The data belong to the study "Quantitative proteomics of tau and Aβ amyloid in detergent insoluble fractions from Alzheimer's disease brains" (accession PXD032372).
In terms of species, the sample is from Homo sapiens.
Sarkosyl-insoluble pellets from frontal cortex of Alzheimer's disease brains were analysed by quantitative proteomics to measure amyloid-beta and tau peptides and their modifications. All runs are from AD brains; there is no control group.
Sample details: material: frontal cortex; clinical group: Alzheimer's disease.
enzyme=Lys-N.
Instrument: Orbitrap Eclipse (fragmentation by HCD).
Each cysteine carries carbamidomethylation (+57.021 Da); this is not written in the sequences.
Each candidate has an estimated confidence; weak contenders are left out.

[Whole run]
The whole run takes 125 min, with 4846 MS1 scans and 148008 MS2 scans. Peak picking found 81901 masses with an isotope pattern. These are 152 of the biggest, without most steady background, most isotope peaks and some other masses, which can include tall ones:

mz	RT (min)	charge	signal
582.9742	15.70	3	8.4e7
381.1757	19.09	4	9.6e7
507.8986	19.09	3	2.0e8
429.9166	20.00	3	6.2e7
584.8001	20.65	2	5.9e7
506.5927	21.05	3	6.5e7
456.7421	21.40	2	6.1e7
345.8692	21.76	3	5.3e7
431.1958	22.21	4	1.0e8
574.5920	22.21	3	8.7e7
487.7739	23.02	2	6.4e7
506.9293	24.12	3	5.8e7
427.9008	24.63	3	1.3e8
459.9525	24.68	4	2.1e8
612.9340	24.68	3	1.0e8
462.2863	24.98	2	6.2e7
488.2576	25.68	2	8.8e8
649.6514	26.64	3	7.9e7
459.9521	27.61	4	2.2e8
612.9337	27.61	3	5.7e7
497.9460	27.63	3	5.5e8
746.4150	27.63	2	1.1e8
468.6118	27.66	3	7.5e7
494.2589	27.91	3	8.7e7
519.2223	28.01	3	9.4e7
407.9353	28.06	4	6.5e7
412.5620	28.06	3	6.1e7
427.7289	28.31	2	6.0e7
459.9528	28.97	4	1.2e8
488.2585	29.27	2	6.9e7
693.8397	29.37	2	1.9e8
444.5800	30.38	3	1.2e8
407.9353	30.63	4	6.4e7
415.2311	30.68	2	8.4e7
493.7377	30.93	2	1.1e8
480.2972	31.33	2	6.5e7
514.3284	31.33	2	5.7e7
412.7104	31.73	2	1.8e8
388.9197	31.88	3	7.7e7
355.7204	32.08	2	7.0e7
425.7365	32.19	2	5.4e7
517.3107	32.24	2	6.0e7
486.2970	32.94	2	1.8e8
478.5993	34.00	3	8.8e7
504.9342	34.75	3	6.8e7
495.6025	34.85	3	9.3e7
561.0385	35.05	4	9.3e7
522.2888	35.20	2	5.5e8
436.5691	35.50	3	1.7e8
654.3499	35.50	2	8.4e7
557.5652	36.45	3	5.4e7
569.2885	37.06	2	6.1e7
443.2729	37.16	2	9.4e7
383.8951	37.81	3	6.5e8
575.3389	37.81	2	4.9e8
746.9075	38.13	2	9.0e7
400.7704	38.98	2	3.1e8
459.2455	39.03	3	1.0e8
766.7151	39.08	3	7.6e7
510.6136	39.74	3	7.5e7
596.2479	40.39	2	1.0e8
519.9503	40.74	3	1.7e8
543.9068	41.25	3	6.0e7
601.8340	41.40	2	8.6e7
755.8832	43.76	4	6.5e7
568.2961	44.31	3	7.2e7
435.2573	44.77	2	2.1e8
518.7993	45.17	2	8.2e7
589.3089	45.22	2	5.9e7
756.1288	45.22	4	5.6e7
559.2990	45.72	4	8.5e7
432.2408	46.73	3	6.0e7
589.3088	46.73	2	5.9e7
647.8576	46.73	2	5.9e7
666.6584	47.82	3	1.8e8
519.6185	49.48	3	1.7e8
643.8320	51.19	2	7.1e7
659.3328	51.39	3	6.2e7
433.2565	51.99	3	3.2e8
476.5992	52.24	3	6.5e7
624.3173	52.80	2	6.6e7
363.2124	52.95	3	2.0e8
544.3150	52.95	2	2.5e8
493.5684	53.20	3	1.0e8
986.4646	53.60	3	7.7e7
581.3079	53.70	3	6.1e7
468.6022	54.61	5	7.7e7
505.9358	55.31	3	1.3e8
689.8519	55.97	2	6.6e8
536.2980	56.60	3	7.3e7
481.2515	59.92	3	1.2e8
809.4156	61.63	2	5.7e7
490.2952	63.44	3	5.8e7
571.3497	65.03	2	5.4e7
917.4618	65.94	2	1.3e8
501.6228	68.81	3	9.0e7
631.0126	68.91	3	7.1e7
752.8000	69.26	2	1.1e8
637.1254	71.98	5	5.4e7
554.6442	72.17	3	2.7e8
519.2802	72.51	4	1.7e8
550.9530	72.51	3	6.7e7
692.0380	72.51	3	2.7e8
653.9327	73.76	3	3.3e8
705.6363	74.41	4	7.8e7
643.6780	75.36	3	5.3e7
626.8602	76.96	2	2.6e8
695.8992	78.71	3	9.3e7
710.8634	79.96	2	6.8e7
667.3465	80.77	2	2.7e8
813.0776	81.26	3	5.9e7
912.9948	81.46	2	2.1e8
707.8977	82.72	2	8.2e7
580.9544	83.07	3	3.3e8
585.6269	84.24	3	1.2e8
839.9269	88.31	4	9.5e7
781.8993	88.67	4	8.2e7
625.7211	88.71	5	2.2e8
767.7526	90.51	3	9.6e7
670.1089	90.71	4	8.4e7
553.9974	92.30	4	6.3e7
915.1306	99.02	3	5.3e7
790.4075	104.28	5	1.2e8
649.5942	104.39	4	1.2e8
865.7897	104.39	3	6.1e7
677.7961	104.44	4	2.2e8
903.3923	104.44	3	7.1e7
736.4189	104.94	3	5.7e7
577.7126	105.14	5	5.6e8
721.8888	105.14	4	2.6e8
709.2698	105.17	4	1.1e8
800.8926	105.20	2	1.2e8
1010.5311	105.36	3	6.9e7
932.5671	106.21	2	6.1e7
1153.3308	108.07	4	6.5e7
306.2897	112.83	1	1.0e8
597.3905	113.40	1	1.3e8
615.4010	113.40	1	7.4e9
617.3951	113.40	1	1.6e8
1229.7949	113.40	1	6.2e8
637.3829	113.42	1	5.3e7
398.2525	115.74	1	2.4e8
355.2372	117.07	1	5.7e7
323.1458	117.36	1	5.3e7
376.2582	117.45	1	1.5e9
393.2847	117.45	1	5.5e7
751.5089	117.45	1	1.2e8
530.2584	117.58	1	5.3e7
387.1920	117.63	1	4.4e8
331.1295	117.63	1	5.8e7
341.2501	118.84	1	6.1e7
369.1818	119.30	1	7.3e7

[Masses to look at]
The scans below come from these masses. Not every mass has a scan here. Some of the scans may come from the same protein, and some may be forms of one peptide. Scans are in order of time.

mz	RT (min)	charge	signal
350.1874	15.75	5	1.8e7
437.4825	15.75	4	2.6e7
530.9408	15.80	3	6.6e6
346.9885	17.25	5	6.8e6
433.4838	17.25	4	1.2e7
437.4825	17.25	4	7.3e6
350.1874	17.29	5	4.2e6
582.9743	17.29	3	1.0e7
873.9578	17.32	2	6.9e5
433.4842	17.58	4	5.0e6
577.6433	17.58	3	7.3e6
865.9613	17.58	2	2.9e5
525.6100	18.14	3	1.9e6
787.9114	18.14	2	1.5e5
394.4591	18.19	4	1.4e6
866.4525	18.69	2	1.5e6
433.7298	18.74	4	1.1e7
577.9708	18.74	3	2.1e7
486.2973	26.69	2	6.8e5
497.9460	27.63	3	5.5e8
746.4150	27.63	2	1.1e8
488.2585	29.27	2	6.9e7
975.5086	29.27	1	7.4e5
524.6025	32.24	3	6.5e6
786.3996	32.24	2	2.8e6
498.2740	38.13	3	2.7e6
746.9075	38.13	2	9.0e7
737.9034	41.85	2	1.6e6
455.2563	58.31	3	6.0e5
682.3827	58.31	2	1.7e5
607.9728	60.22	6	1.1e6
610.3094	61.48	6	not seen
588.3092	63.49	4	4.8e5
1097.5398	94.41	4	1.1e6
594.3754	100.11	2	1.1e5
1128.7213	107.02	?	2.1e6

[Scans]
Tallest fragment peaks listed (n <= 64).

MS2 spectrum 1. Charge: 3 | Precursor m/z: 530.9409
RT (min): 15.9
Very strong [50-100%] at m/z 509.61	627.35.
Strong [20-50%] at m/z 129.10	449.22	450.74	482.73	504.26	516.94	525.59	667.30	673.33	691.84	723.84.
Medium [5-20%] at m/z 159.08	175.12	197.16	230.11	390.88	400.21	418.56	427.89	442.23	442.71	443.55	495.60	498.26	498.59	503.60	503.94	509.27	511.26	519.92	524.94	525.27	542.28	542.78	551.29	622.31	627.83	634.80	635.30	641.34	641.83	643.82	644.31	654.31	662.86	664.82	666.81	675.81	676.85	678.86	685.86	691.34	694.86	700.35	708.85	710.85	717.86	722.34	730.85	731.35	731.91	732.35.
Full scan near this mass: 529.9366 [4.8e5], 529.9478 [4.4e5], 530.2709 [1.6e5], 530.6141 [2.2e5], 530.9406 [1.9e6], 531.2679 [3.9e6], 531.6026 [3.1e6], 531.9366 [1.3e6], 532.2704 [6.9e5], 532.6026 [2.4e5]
Top hit: KLGGRDSRSGSPM(ox)AR [about even, 40%]; or another sequence or form [about even, 60%]
Fragment matches: {"y1": 175.12, "y9²⁺": 482.73, "b6": 627.35, "b11²⁺": 551.29, "b13²⁺": 673.33, "b14²⁺": 708.85, "y9-CH4SO²⁺": 450.74, "y13-NH3²⁺": 666.81, "b11-H2O²⁺": 542.28, "b11-NH3²⁺": 542.78, "b13-NH3²⁺": 664.82, "p-CH4SO³⁺": 509.61, "p-H2O³⁺": 524.94, "p-NH3³⁺": 525.27}

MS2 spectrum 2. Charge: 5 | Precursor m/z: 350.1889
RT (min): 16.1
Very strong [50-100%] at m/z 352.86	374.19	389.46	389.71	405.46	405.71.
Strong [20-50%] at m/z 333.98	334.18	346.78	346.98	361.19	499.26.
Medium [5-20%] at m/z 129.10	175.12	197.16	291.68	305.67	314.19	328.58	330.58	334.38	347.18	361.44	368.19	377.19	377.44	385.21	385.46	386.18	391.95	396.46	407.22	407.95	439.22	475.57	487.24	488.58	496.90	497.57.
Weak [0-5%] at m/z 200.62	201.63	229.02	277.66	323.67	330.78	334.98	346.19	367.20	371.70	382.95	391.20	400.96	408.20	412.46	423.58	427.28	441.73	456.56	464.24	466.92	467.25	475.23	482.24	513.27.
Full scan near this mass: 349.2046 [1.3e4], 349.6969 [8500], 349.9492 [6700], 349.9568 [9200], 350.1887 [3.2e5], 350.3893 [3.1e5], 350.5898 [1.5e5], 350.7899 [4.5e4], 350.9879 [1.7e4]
Top hit: KLGGRDSRSGSPM(ox)ARR [highly likely, 90%]
Fragment matches: {"y1": 175.12, "y3²⁺": 201.63, "y5²⁺": 323.67, "y6²⁺": 367.20, "y8²⁺": 439.22, "y10³⁺": 374.19, "b6²⁺": 314.19, "y5-CH4SO²⁺": 291.68, "y8-CH4SO²⁺": 407.22, "b6-NH3²⁺": 305.67, "b10-NH3²⁺": 499.26, "p-NH3⁵⁺": 346.78, "p-NH3⁵⁺ isotope": 346.98, "p-NH3⁵⁺ 2nd isotope": 347.18}

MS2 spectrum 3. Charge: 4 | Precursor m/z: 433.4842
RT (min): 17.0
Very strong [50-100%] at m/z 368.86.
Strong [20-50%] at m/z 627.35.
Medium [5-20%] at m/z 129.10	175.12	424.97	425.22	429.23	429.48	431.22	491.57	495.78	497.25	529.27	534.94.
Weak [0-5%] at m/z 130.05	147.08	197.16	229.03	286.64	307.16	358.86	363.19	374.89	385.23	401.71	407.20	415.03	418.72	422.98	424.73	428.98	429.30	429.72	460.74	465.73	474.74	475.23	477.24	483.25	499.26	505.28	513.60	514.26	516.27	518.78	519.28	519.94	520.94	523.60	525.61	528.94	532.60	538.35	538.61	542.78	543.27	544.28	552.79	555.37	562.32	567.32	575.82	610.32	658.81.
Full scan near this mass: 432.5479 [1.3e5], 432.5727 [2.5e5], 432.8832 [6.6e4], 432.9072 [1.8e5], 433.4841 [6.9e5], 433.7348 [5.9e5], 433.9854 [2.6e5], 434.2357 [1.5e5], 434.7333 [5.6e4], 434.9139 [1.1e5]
Compared with scan 2, this peptide measures about 16.00 Da lighter. The peaks in common include scan 2's y1. Moved by the same mass, divided by the ion's charge: scan 2's y8²⁺ to 431.22, y10³⁺ to 368.86.
Top hit: KLGGRDSRSGSPMARR [highly likely, 90%]
Fragment matches: {"y1": 175.12, "y8²⁺": 431.22, "y10²⁺": 552.79, "y10³⁺": 368.86, "y11³⁺": 407.20, "y14³⁺": 497.25, "y15³⁺": 534.94, "b6": 627.35, "y3-NH3": 385.23, "y4-NH3": 516.27, "y5-NH3²⁺": 307.16, "b6-NH3": 610.32, "b10-NH3²⁺": 499.26, "p-H2O⁴⁺": 428.98, "p-NH3⁴⁺": 429.23, "p-NH3⁴⁺ isotope": 429.48, "p-NH3⁴⁺ 2nd isotope": 429.72}

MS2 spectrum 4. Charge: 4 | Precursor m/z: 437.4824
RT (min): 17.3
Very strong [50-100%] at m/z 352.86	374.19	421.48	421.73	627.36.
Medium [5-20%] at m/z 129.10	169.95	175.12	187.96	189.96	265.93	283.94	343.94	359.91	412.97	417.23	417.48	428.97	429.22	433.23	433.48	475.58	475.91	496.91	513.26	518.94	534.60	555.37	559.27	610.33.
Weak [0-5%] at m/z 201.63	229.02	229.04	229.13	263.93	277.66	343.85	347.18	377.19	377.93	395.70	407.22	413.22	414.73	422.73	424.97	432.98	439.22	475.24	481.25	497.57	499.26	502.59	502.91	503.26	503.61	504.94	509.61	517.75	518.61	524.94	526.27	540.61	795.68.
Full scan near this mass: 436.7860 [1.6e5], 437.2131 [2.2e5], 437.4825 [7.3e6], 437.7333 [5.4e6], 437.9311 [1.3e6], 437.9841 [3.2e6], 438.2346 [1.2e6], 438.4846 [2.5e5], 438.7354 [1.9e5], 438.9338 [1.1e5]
The same neutral mass as scan 2, in a different charge state. Shared peaks include scan 2's y1, y3²⁺, y8²⁺ and y10³⁺.
Top hit: KLGGRDSRSGSPM(ox)ARR [highly likely, 90%]
Fragment matches: {"y1": 175.12, "y3²⁺": 201.63, "y7²⁺": 395.70, "y8²⁺": 439.22, "y10³⁺": 374.19, "y14³⁺": 502.59, "y14⁴⁺": 377.19, "b6": 627.36, "b15³⁺": 524.94, "y8-CH4SO²⁺": 407.22, "b6-NH3": 610.33, "b10-NH3²⁺": 499.26, "p-CH4SO⁴⁺": 421.48, "p-H2O⁴⁺": 432.98, "p-NH3⁴⁺": 433.23, "p-CH4SO⁴⁺ isotope": 421.73, "p-NH3⁴⁺ isotope": 433.48}

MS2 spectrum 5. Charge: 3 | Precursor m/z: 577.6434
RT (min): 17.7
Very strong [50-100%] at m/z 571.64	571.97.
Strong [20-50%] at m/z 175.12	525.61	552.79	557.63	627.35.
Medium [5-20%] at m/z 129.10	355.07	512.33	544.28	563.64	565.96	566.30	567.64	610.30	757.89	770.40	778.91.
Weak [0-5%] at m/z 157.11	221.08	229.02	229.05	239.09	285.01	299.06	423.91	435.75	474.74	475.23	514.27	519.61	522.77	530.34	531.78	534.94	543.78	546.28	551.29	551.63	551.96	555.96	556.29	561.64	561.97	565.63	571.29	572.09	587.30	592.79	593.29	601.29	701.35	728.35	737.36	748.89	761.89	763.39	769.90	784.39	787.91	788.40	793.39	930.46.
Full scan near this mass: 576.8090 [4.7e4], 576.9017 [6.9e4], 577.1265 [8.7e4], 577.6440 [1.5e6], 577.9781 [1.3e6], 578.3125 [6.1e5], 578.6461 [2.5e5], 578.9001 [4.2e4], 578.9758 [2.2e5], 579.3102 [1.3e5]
The same neutral mass as scan 3, at another charge. Recurring here: that scan's b6, y1, y10²⁺ and y15³⁺.
Top hit: KLGGRDSRSGSPMARR [highly likely, 90%]
Fragment matches: {"y1": 175.12, "y10²⁺": 552.79, "y11²⁺": 610.30, "y15³⁺": 534.94, "b5": 512.33, "b6": 627.35, "b8²⁺": 435.75, "b11²⁺": 551.29, "b15²⁺": 778.91, "y1-H2O": 157.11, "y10-H2O²⁺": 543.78, "y10-NH3²⁺": 544.28, "y11-H2O²⁺": 601.29, "y15-NH3²⁺": 793.39, "b15-H2O²⁺": 769.90, "b15-NH3²⁺": 770.40, "p-H2O³⁺": 571.64, "p-NH3³⁺": 571.97}

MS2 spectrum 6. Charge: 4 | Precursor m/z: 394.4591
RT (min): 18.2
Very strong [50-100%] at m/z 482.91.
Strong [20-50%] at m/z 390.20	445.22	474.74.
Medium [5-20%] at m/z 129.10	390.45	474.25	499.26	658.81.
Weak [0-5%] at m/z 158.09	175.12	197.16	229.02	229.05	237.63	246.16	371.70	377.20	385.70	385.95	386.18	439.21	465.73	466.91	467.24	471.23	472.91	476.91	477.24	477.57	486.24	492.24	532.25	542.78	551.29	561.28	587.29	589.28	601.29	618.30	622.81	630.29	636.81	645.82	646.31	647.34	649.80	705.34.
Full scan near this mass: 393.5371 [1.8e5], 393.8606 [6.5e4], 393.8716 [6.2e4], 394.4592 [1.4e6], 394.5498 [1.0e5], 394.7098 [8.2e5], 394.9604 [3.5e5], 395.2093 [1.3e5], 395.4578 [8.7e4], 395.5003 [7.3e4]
Relative to scan 3, this peptide measures about 156.10 Da lighter. Shared peaks include that scan's y1. Shifted by that mass, divided by the ion's charge: scan 3's y10²⁺ to 474.74 (y9²⁺ here), y14³⁺ to 445.22 (y13³⁺ here), y15³⁺ to 482.91 (y14³⁺ here).
Top hit: KLGGRDSRSGSPMAR [almost certain, 99%]
Fragment matches: {"y1": 175.12, "y2": 246.16, "y3": 377.20, "y4": 474.25, "y4²⁺": 237.63, "y5": 561.28, "y6": 618.30, "y7": 705.34, "y9²⁺": 474.74, "y10²⁺": 532.25, "y13³⁺": 445.22, "y14³⁺": 482.91, "b11²⁺": 551.29, "y1-NH3": 158.09, "y9-H2O²⁺": 465.73, "y11-H2O²⁺": 601.29, "y12-NH3²⁺": 630.29, "y13-NH3²⁺": 658.81, "b10-NH3²⁺": 499.26, "b11-NH3²⁺": 542.78, "p-NH3⁴⁺": 390.20, "internal-GGRD": 386.18, "p-NH3⁴⁺ isotope": 390.45}

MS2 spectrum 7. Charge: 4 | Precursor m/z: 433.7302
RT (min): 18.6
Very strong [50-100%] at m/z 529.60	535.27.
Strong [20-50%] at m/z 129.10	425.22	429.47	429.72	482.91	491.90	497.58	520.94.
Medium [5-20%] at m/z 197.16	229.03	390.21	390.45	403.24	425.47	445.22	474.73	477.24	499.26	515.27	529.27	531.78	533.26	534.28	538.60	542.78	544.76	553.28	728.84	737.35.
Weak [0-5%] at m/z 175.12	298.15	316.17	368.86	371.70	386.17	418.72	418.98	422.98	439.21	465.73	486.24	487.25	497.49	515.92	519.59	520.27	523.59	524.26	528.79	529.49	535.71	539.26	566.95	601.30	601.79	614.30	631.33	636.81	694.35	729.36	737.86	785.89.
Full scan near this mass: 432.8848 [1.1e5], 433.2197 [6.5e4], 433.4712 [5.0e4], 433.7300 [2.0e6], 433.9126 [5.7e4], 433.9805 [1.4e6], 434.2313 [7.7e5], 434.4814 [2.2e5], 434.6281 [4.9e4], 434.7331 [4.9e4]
Top hit: KLGGRDSRSGSPMAR(cit)R [less likely, 30%]; or KLGGRDSRSGSPMARR(cit) [less likely, 10%]; or another sequence or form [about even, 60%]
Positional isomers that this scan does not fully resolve.
Fragment matches under the best match: {"y1": 175.12, "y3": 403.24, "y4": 534.28, "y5": 631.33, "y5²⁺": 316.17, "y10²⁺": 553.28, "y14³⁺": 497.58, "y15³⁺": 535.27, "y5-NH3": 614.30, "y10-NH3²⁺": 544.76, "y11-H2O²⁺": 601.79, "y14-NH3²⁺": 737.35, "b10-NH3²⁺": 499.26, "b11-NH3²⁺": 542.78, "p-NH3⁴⁺": 429.47, "internal-GGRD": 386.17, "internal-RDSR": 515.27, "p-NH3⁴⁺ isotope": 429.72}

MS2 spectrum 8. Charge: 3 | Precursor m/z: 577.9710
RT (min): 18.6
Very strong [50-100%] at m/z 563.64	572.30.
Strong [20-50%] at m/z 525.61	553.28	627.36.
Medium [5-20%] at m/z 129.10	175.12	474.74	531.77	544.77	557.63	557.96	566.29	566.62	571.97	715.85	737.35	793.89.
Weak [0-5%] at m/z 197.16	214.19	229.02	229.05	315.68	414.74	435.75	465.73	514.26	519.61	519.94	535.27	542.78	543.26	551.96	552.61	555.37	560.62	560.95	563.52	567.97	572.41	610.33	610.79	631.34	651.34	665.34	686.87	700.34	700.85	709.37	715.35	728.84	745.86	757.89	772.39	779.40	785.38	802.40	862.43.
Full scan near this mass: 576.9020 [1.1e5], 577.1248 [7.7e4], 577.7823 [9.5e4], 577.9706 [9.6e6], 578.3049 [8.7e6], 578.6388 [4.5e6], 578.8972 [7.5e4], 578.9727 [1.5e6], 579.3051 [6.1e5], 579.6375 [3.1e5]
Relative to scan 5, the neutral mass is about 0.98 Da heavier. Shared peaks include that scan's b6, b8²⁺ and y1. Shifted by that mass, divided by the ion's charge: that scan's b15²⁺ to 779.40, y10²⁺ to 553.28, y11²⁺ to 610.79.
Top hit: KLGGRDSRSGSPMAR(cit)R [highly likely, 85%]; or another sequence or form [less likely, 15%]
Fragment matches: {"y1": 175.12, "y5": 631.34, "y8": 862.43, "y10²⁺": 553.28, "y11²⁺": 610.79, "y14²⁺": 745.86, "y15²⁺": 802.40, "b6": 627.36, "b8²⁺": 435.75, "b13²⁺": 665.34, "b14²⁺": 700.85, "b15²⁺": 779.40, "y10-NH3²⁺": 544.77, "y14-NH3²⁺": 737.35, "y15-NH3²⁺": 793.89, "b6-NH3": 610.33, "b11-NH3²⁺": 542.78, "a2": 214.19, "p-H2O³⁺": 571.97, "p-NH3³⁺": 572.30}

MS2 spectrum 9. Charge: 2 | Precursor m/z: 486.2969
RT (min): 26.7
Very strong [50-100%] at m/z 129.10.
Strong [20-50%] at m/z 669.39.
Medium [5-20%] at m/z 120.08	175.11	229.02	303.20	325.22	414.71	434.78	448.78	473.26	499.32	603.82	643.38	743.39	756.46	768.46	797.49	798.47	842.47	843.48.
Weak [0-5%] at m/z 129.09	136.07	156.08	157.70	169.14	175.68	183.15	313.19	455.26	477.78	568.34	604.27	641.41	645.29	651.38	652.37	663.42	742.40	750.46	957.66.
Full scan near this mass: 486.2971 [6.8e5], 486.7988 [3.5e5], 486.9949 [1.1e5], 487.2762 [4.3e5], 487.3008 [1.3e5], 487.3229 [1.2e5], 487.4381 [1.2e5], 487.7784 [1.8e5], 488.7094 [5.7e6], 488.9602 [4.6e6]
Top hit: KSIGSPVKVG [almost certain, 99%]
Fragment matches: {"y2": 175.11, "y3": 303.20, "y5": 499.32, "y7": 643.38, "y8": 756.46, "y9": 843.48, "b5": 473.26, "b7": 669.39, "b8": 797.49, "b9²⁺": 448.78, "y6-H2O": 568.34, "y7-H2O²⁺": 313.19, "b5-H2O": 455.26, "b7-H2O": 651.38, "b7-NH3": 652.37, "p-NH3²⁺": 477.78, "internal-PVK": 325.22}

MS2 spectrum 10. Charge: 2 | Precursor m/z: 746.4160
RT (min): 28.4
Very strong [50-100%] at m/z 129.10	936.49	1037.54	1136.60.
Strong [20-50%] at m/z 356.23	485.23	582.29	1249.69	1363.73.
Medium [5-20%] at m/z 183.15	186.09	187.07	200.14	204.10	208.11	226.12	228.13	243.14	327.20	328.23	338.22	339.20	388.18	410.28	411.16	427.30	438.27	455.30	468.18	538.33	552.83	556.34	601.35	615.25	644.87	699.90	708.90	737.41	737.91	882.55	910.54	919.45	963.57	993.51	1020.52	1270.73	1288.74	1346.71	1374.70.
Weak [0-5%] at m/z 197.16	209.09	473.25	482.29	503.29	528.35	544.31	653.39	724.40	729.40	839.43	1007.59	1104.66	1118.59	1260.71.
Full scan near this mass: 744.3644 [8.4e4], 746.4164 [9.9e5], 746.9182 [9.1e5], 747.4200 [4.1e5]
Top hit: KNIVTPRTPPPSQG [almost certain, 99%]
Fragment matches: {"y2": 204.10, "y4": 388.18, "y5": 485.23, "y6": 582.29, "y9": 936.49, "y10": 1037.54, "y11": 1136.60, "y12": 1249.69, "y13": 1363.73, "b2": 243.14, "b3": 356.23, "b4": 455.30, "b5": 556.34, "b8": 910.54, "b9": 1007.59, "b10": 1104.66, "b10²⁺": 552.83, "b11²⁺": 601.35, "b12": 1288.74, "b12²⁺": 644.87, "b13²⁺": 708.90, "y2-H2O": 186.09, "y2-NH3": 187.07, "y11-H2O": 1118.59, "y13-NH3": 1346.71, "b2-NH3": 226.12, "b3-H2O": 338.22, "b3-NH3": 339.20, "b4-NH3": 438.27, "b5-H2O": 538.33, "b10-NH3²⁺": 544.31, "b12-H2O": 1270.73, "b13-H2O²⁺": 699.90, "a3": 328.23, "a4": 427.30, "a5": 528.35, "a8": 882.55, "p-H2O²⁺": 737.41, "p-NH3²⁺": 737.91, "internal-NI-CO": 200.14, "internal-NI": 228.13, "internal-NIV": 327.20}

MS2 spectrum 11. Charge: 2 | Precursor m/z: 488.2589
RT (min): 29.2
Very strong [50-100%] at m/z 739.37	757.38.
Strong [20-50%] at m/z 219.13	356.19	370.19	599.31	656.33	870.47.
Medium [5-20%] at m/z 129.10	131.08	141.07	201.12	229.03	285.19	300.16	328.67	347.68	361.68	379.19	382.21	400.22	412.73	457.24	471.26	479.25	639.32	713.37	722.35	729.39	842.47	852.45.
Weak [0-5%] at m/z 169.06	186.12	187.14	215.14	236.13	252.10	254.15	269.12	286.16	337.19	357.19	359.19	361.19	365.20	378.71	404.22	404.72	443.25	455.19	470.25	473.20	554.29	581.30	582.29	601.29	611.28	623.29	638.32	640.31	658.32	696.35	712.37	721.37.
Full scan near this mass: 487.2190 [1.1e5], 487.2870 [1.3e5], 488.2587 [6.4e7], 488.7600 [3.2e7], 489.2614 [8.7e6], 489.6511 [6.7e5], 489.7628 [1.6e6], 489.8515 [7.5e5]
Top hit: KGVDAQGTLS [almost certain, 99%]
Fragment matches: {"y2": 219.13, "b2": 186.12, "b3": 285.19, "b4": 400.22, "b5": 471.26, "b5²⁺": 236.13, "b6": 599.31, "b6²⁺": 300.16, "b7": 656.33, "b7²⁺": 328.67, "b8": 757.38, "b8²⁺": 379.19, "b9": 870.47, "y2-H2O": 201.12, "y4-H2O": 359.19, "b4-H2O": 382.21, "b6-H2O": 581.30, "b6-NH3": 582.29, "b7-H2O": 638.32, "b8-H2O": 739.37, "b8-H2O²⁺": 370.19, "b9-H2O": 852.45, "a8": 729.39, "a9": 842.47, "p-H2O²⁺": 479.25, "internal-TL-CO": 187.14, "internal-TL": 215.14}

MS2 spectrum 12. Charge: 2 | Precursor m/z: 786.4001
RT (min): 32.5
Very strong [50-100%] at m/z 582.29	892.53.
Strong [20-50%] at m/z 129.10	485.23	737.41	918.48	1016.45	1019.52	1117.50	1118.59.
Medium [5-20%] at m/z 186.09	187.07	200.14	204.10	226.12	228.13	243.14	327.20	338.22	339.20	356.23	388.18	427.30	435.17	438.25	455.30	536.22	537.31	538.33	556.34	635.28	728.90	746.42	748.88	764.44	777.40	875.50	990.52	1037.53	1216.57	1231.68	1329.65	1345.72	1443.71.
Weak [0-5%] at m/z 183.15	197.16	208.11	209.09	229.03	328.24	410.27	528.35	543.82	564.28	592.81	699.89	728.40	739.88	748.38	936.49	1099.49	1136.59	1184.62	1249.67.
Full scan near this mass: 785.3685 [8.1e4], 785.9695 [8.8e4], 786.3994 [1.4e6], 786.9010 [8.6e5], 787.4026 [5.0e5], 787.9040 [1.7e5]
Relative to scan 10, this peptide measures about 79.97 Da heavier. Shared peaks include scan 10's b2, b3, b4, b5, y2, y4, y5 and y6. Shifted by that mass, divided by the ion's charge: scan 10's b8 to 990.52, b10 to 1184.62, b10²⁺ to 592.81, b13²⁺ to 748.88, y9 to 1016.45.
Top hit: KNIVTPRT(ph)PPPSQG [almost certain, 99%]
Fragment matches: {"y2": 204.10, "y4": 388.18, "y5": 485.23, "y6": 582.29, "y9": 1016.45, "y10": 1117.50, "y11": 1216.57, "y12": 1329.65, "y13": 1443.71, "b2": 243.14, "b3": 356.23, "b4": 455.30, "b5": 556.34, "b8": 990.52, "b10": 1184.62, "b10²⁺": 592.81, "b13²⁺": 748.88, "y2-H2O": 186.09, "y2-NH3": 187.07, "y6-H2O": 564.28, "y9-H3PO4": 918.48, "y10-H3PO4": 1019.52, "y10-H2O": 1099.49, "y11-H3PO4": 1118.59, "y12-H3PO4": 1231.68, "y13-H3PO4": 1345.72, "b2-NH3": 226.12, "b3-H2O": 338.22, "b3-NH3": 339.20, "b5-H2O": 538.33, "b8-H3PO4": 892.53, "b10-H3PO4²⁺": 543.82, "b13-H3PO4²⁺": 699.89, "b13-H2O²⁺": 739.88, "a3": 328.24, "a4": 427.30, "a5": 528.35, "p-H3PO4²⁺": 737.41, "p-H2O²⁺": 777.40, "internal-NI-CO": 200.14, "internal-NI": 228.13, "internal-NIV": 327.20, "internal-PRT(ph)": 435.17}

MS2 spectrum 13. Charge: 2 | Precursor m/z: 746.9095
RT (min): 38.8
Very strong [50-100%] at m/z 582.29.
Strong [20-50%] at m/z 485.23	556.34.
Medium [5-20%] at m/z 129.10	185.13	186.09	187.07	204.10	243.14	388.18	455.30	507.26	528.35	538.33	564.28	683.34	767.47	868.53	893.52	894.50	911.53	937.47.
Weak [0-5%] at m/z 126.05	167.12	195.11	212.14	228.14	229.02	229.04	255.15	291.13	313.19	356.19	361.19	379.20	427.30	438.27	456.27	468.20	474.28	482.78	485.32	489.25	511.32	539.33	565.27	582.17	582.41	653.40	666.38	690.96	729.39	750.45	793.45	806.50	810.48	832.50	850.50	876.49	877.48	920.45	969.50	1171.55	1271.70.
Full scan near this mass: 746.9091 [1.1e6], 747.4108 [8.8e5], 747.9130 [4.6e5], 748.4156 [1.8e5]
Compared with scan 10, the neutral mass is about 0.99 Da heavier. Shared peaks include scan 10's b2, b4, b5, y2, y4, y5 and y6. Shifted by that mass: scan 10's b8 to 911.53, y9 to 937.47.
Top hit: KNIVTPR(cit)TPPPSQG [highly likely, 90%]
Fragment matches: {"y2": 204.10, "y3": 291.13, "y4": 388.18, "y5": 485.23, "y6": 582.29, "y7": 683.34, "y9": 937.47, "b2": 243.14, "b4": 455.30, "b5": 556.34, "b6": 653.40, "b7": 810.48, "b8": 911.53, "b8²⁺": 456.27, "y2-H2O": 186.09, "y2-NH3": 187.07, "y5-NH3": 468.20, "y6-H2O": 564.28, "y6-NH3": 565.27, "y9-NH3": 920.45, "b4-NH3": 438.27, "b5-H2O": 538.33, "b7-NH3": 793.45, "b8-H2O": 893.52, "b8-NH3": 894.50, "b12-H2O": 1271.70, "a4": 427.30, "a5": 528.35, "internal-PP-CO": 167.12, "internal-PP": 195.11, "internal-NI": 228.14, "internal-PR(cit)": 255.15, "internal-PPPS": 379.20, "internal-PPPSQ": 507.26}

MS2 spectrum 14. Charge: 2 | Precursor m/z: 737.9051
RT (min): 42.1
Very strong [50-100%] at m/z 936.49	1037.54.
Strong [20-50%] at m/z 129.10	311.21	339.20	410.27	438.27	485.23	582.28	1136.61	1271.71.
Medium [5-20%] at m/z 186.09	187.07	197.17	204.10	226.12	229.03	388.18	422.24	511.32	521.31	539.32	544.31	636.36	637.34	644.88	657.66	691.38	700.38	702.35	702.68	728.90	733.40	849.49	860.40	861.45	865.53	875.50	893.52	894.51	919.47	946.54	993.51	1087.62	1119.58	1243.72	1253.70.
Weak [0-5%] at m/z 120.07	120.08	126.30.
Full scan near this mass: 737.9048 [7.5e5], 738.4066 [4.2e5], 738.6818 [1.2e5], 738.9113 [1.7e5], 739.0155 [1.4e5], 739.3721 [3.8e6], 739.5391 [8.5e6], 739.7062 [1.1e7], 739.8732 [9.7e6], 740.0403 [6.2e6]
Relative to scan 10, this peptide measures about 17.02 Da lighter. Shared peaks include that scan's y2, y4, y5, y6, y9, y10 and y11. Shifted by that mass: scan 10's b2 to 226.12, b3 to 339.20, b4 to 438.27, b5 to 539.32, b8 to 893.52.
Top hit: KN(-nh3)IVTPRTPPPSQG [more likely than not, 70%]; or another sequence or form [less likely, 30%]
Fragment matches: {"y2": 204.10, "y4": 388.18, "y5": 485.23, "y6": 582.28, "y9": 936.49, "y10": 1037.54, "y11": 1136.61, "b2": 226.12, "b3": 339.20, "b4": 438.27, "b5": 539.32, "b6": 636.36, "b8": 893.52, "b10": 1087.62, "b10²⁺": 544.31, "b12": 1271.71, "b13²⁺": 700.38, "y2-H2O": 186.09, "y2-NH3": 187.07, "y9-NH3": 919.47, "y11-NH3": 1119.58, "b5-H2O": 521.31, "b8-H2O": 875.50, "b12-H2O": 1253.70, "b13-H2O²⁺": 691.38, "a3": 311.21, "a4": 410.27, "a5": 511.32, "a8": 865.53, "a12": 1243.72, "p-H2O²⁺": 728.90}

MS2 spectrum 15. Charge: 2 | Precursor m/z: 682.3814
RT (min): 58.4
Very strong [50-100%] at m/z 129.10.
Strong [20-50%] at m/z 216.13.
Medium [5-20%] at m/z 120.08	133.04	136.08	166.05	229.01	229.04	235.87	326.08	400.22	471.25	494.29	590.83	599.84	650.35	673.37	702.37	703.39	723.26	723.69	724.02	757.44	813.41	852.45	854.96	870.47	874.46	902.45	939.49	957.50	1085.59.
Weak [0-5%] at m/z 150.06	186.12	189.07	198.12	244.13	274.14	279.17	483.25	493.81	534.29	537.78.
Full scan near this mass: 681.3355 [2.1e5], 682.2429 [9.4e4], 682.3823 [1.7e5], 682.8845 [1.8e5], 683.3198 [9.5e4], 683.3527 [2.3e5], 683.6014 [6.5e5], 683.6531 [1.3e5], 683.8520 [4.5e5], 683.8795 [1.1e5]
Compared with scan 11, this peptide measures about 388.25 Da heavier. The peaks in common include scan 11's b2, b4, b5 and b9.
Top hit: KGVDAQGTLSKIF [almost certain, 99%]
Fragment matches: {"y2": 279.17, "y4": 494.29, "b2": 186.12, "b4": 400.22, "b5": 471.25, "b9": 870.47, "b10": 957.50, "b11": 1085.59, "b12²⁺": 599.84, "b9-H2O": 852.45, "b10-H2O": 939.49, "b11-H2O²⁺": 534.29, "b12-H2O²⁺": 590.83, "p-H2O²⁺": 673.37, "immonium F": 120.08}

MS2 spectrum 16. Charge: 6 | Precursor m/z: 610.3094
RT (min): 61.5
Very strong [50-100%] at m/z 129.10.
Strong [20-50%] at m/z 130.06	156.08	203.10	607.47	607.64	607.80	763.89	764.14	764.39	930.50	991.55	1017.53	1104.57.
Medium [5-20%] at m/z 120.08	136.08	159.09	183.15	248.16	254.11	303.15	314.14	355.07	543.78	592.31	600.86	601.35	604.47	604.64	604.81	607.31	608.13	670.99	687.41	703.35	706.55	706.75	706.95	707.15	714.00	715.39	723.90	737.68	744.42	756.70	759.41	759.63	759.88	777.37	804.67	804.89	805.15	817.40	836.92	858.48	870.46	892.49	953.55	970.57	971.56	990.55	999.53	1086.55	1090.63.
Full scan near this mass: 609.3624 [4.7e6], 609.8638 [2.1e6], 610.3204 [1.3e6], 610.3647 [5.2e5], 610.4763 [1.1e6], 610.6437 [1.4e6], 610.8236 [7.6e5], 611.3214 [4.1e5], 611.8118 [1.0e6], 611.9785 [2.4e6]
Top hit: KGR(me)GLSLSRFSWGAEGQRPGFGYGGRASDYKSAH [less likely, 15%]; or KGRGLSLSR(me)FSWGAEGQRPGFGYGGRASDYKSAH [less likely, 15%]; or another sequence or form [more likely than not, 70%]
Positional isomers that this scan does not fully resolve.
Fragment matches under the best match: {"y1": 156.08, "y3": 314.14, "y5²⁺": 303.15, "y19³⁺": 670.99, "y20³⁺": 714.00, "y21³⁺": 737.68, "b13²⁺": 723.90, "b13-NH3²⁺": 715.39, "p-H2O⁶⁺": 607.31, "p-NH3⁶⁺": 607.47, "immonium F": 120.08, "immonium Y": 136.08, "immonium W": 159.09, "p-NH3⁶⁺ isotope": 607.64, "p-NH3⁶⁺ 2nd isotope": 607.80}

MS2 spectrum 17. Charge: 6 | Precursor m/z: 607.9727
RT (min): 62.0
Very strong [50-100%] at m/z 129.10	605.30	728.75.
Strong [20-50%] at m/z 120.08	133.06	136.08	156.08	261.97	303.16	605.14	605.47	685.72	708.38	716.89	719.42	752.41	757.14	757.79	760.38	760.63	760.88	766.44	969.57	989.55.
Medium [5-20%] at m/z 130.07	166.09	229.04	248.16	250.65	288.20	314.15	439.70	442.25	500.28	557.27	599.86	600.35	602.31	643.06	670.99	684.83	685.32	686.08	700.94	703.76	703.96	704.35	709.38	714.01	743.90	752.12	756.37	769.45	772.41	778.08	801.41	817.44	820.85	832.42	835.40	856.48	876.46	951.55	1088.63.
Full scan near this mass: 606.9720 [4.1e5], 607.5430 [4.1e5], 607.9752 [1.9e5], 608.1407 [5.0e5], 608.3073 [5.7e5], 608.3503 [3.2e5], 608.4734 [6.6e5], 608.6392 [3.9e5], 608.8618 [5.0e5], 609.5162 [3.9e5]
Top hit: KGRGLSLSRFSWGAEGQRPGFGYGGRASDYKSAH [highly likely, 90%]
Fragment matches: {"y1": 156.08, "y3": 314.15, "y4": 442.25, "y5": 605.30, "y5²⁺": 303.16, "y8²⁺": 439.70, "y13²⁺": 684.83, "y16²⁺": 835.40, "y16³⁺": 557.27, "y19³⁺": 670.99, "y20³⁺": 714.01, "b13²⁺": 716.89, "b14²⁺": 752.41, "b22³⁺": 778.08, "b23³⁺": 832.42, "b13-NH3²⁺": 708.38, "b14-NH3²⁺": 743.90, "p-NH3⁶⁺": 605.14, "immonium F": 120.08, "immonium Y": 136.08, "y13²⁺ isotope": 685.32}
Likely also present: KVVDVLDSIKT (2+, m/z 608.86): y2 248.16, b7 769.45, b8 856.48, b9 969.57, y9 989.55

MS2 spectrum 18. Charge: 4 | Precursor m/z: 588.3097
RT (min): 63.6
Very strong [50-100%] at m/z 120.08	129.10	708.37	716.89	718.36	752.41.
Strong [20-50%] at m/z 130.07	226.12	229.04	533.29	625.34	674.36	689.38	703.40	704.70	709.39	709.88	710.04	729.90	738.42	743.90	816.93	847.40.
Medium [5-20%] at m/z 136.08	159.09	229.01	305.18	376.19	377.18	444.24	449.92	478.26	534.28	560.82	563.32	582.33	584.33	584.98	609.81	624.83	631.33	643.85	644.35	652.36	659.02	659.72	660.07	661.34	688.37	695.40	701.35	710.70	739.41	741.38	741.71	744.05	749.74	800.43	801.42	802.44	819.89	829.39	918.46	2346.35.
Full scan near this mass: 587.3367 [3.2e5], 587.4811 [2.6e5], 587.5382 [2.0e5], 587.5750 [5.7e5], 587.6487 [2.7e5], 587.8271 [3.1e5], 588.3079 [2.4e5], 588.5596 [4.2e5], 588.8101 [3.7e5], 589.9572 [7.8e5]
Top hit: KGRGLSLSRFSWGAEGQRPGFG [highly likely, 90%]
Fragment matches: {"y4": 377.18, "y5": 533.29, "y6": 661.34, "y7": 718.36, "y8": 847.40, "y9": 918.46, "y15²⁺": 819.89, "y21³⁺": 741.38, "b12²⁺": 688.37, "b13²⁺": 716.89, "b13³⁺": 478.26, "b14²⁺": 752.41, "b15²⁺": 816.93, "b20³⁺": 710.04, "y8-H2O": 829.39, "b6-NH3": 582.33, "b13-NH3²⁺": 708.37, "b14-NH3²⁺": 743.90, "immonium F": 120.08, "immonium W": 159.09}

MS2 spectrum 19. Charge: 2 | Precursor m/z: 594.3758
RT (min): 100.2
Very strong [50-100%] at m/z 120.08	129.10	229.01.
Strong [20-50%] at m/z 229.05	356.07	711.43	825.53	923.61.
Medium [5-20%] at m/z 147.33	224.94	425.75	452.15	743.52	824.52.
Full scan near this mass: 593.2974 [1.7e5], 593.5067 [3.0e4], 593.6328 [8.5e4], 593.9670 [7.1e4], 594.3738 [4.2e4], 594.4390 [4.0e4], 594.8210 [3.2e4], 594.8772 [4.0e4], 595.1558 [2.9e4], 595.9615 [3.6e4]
Top hit: KTSLAPIIVFV [highly likely, 90%]
Fragment matches: {"b7": 711.43, "b8": 824.52, "b9": 923.61, "immonium F": 120.08}

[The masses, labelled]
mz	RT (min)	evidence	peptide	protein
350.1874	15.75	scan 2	KLGGRDSRSGSPM(ox)ARR	MBP
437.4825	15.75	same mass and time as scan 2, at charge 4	KLGGRDSRSGSPM(ox)ARR	MBP
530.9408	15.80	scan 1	KLGGRDSRSGSPM(ox)AR (only a guess)	MBP, if the peptide is right
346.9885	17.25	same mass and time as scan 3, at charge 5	KLGGRDSRSGSPMARR	MBP
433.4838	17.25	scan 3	KLGGRDSRSGSPMARR	MBP
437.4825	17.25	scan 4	KLGGRDSRSGSPM(ox)ARR	MBP
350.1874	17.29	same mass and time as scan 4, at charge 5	KLGGRDSRSGSPM(ox)ARR	MBP
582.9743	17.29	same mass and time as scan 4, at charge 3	KLGGRDSRSGSPM(ox)ARR	MBP
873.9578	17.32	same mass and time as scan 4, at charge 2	KLGGRDSRSGSPM(ox)ARR	MBP
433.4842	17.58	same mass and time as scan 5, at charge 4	KLGGRDSRSGSPMARR	MBP
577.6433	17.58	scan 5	KLGGRDSRSGSPMARR	MBP
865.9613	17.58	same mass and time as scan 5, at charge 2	KLGGRDSRSGSPMARR	MBP
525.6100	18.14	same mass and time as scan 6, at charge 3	KLGGRDSRSGSPMAR	MBP
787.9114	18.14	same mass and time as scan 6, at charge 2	KLGGRDSRSGSPMAR	MBP
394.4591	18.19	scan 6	KLGGRDSRSGSPMAR	MBP
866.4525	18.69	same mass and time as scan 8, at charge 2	KLGGRDSRSGSPMAR(cit)R	MBP
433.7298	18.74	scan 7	KLGGRDSRSGSPMAR(cit)R (only a guess)	MBP, if the peptide is right
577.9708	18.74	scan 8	KLGGRDSRSGSPMAR(cit)R	MBP
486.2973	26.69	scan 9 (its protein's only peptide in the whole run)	KSIGSPVKVG	TMX3 (rests on one peptide)
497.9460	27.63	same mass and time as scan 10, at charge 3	KNIVTPRTPPPSQG	MBP
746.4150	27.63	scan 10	KNIVTPRTPPPSQG	MBP
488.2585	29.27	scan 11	KGVDAQGTLS	MBP
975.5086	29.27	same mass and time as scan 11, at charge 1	KGVDAQGTLS	MBP
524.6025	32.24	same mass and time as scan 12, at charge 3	KNIVTPRT(ph)PPPSQG	MBP
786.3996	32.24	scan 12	KNIVTPRT(ph)PPPSQG	MBP
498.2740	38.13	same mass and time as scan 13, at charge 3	KNIVTPR(cit)TPPPSQG	MBP
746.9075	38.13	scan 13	KNIVTPR(cit)TPPPSQG	MBP
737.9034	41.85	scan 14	KN(-nh3)IVTPRTPPPSQG (uncertain)	MBP, if the peptide is right
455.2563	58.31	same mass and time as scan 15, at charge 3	KGVDAQGTLSKIF	MBP
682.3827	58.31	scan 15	KGVDAQGTLSKIF	MBP
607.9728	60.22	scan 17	KGRGLSLSRFSWGAEGQRPGFGYGGRASDYKSAH	MBP
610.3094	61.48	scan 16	KGR(me)GLSLSRFSWGAEGQRPGFGYGGRASDYKSAH (only a guess)	MBP, if the peptide is right
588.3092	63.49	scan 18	KGRGLSLSRFSWGAEGQRPGFG	MBP
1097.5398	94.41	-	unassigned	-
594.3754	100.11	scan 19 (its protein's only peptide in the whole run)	KTSLAPIIVFV	CACNB3 (rests on one peptide)
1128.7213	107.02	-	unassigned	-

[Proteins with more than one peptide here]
- Scans 2, 3, 4, 5, 6, 8, 10, 11, 12, 13, 15, 17 and 18: 7 peptides of Myelin basic protein (MBP, P02686). These scans cover residues 225-272 and 276-304 of its 304 residues. Scans 1, 7, 14 and 16 may belong here too.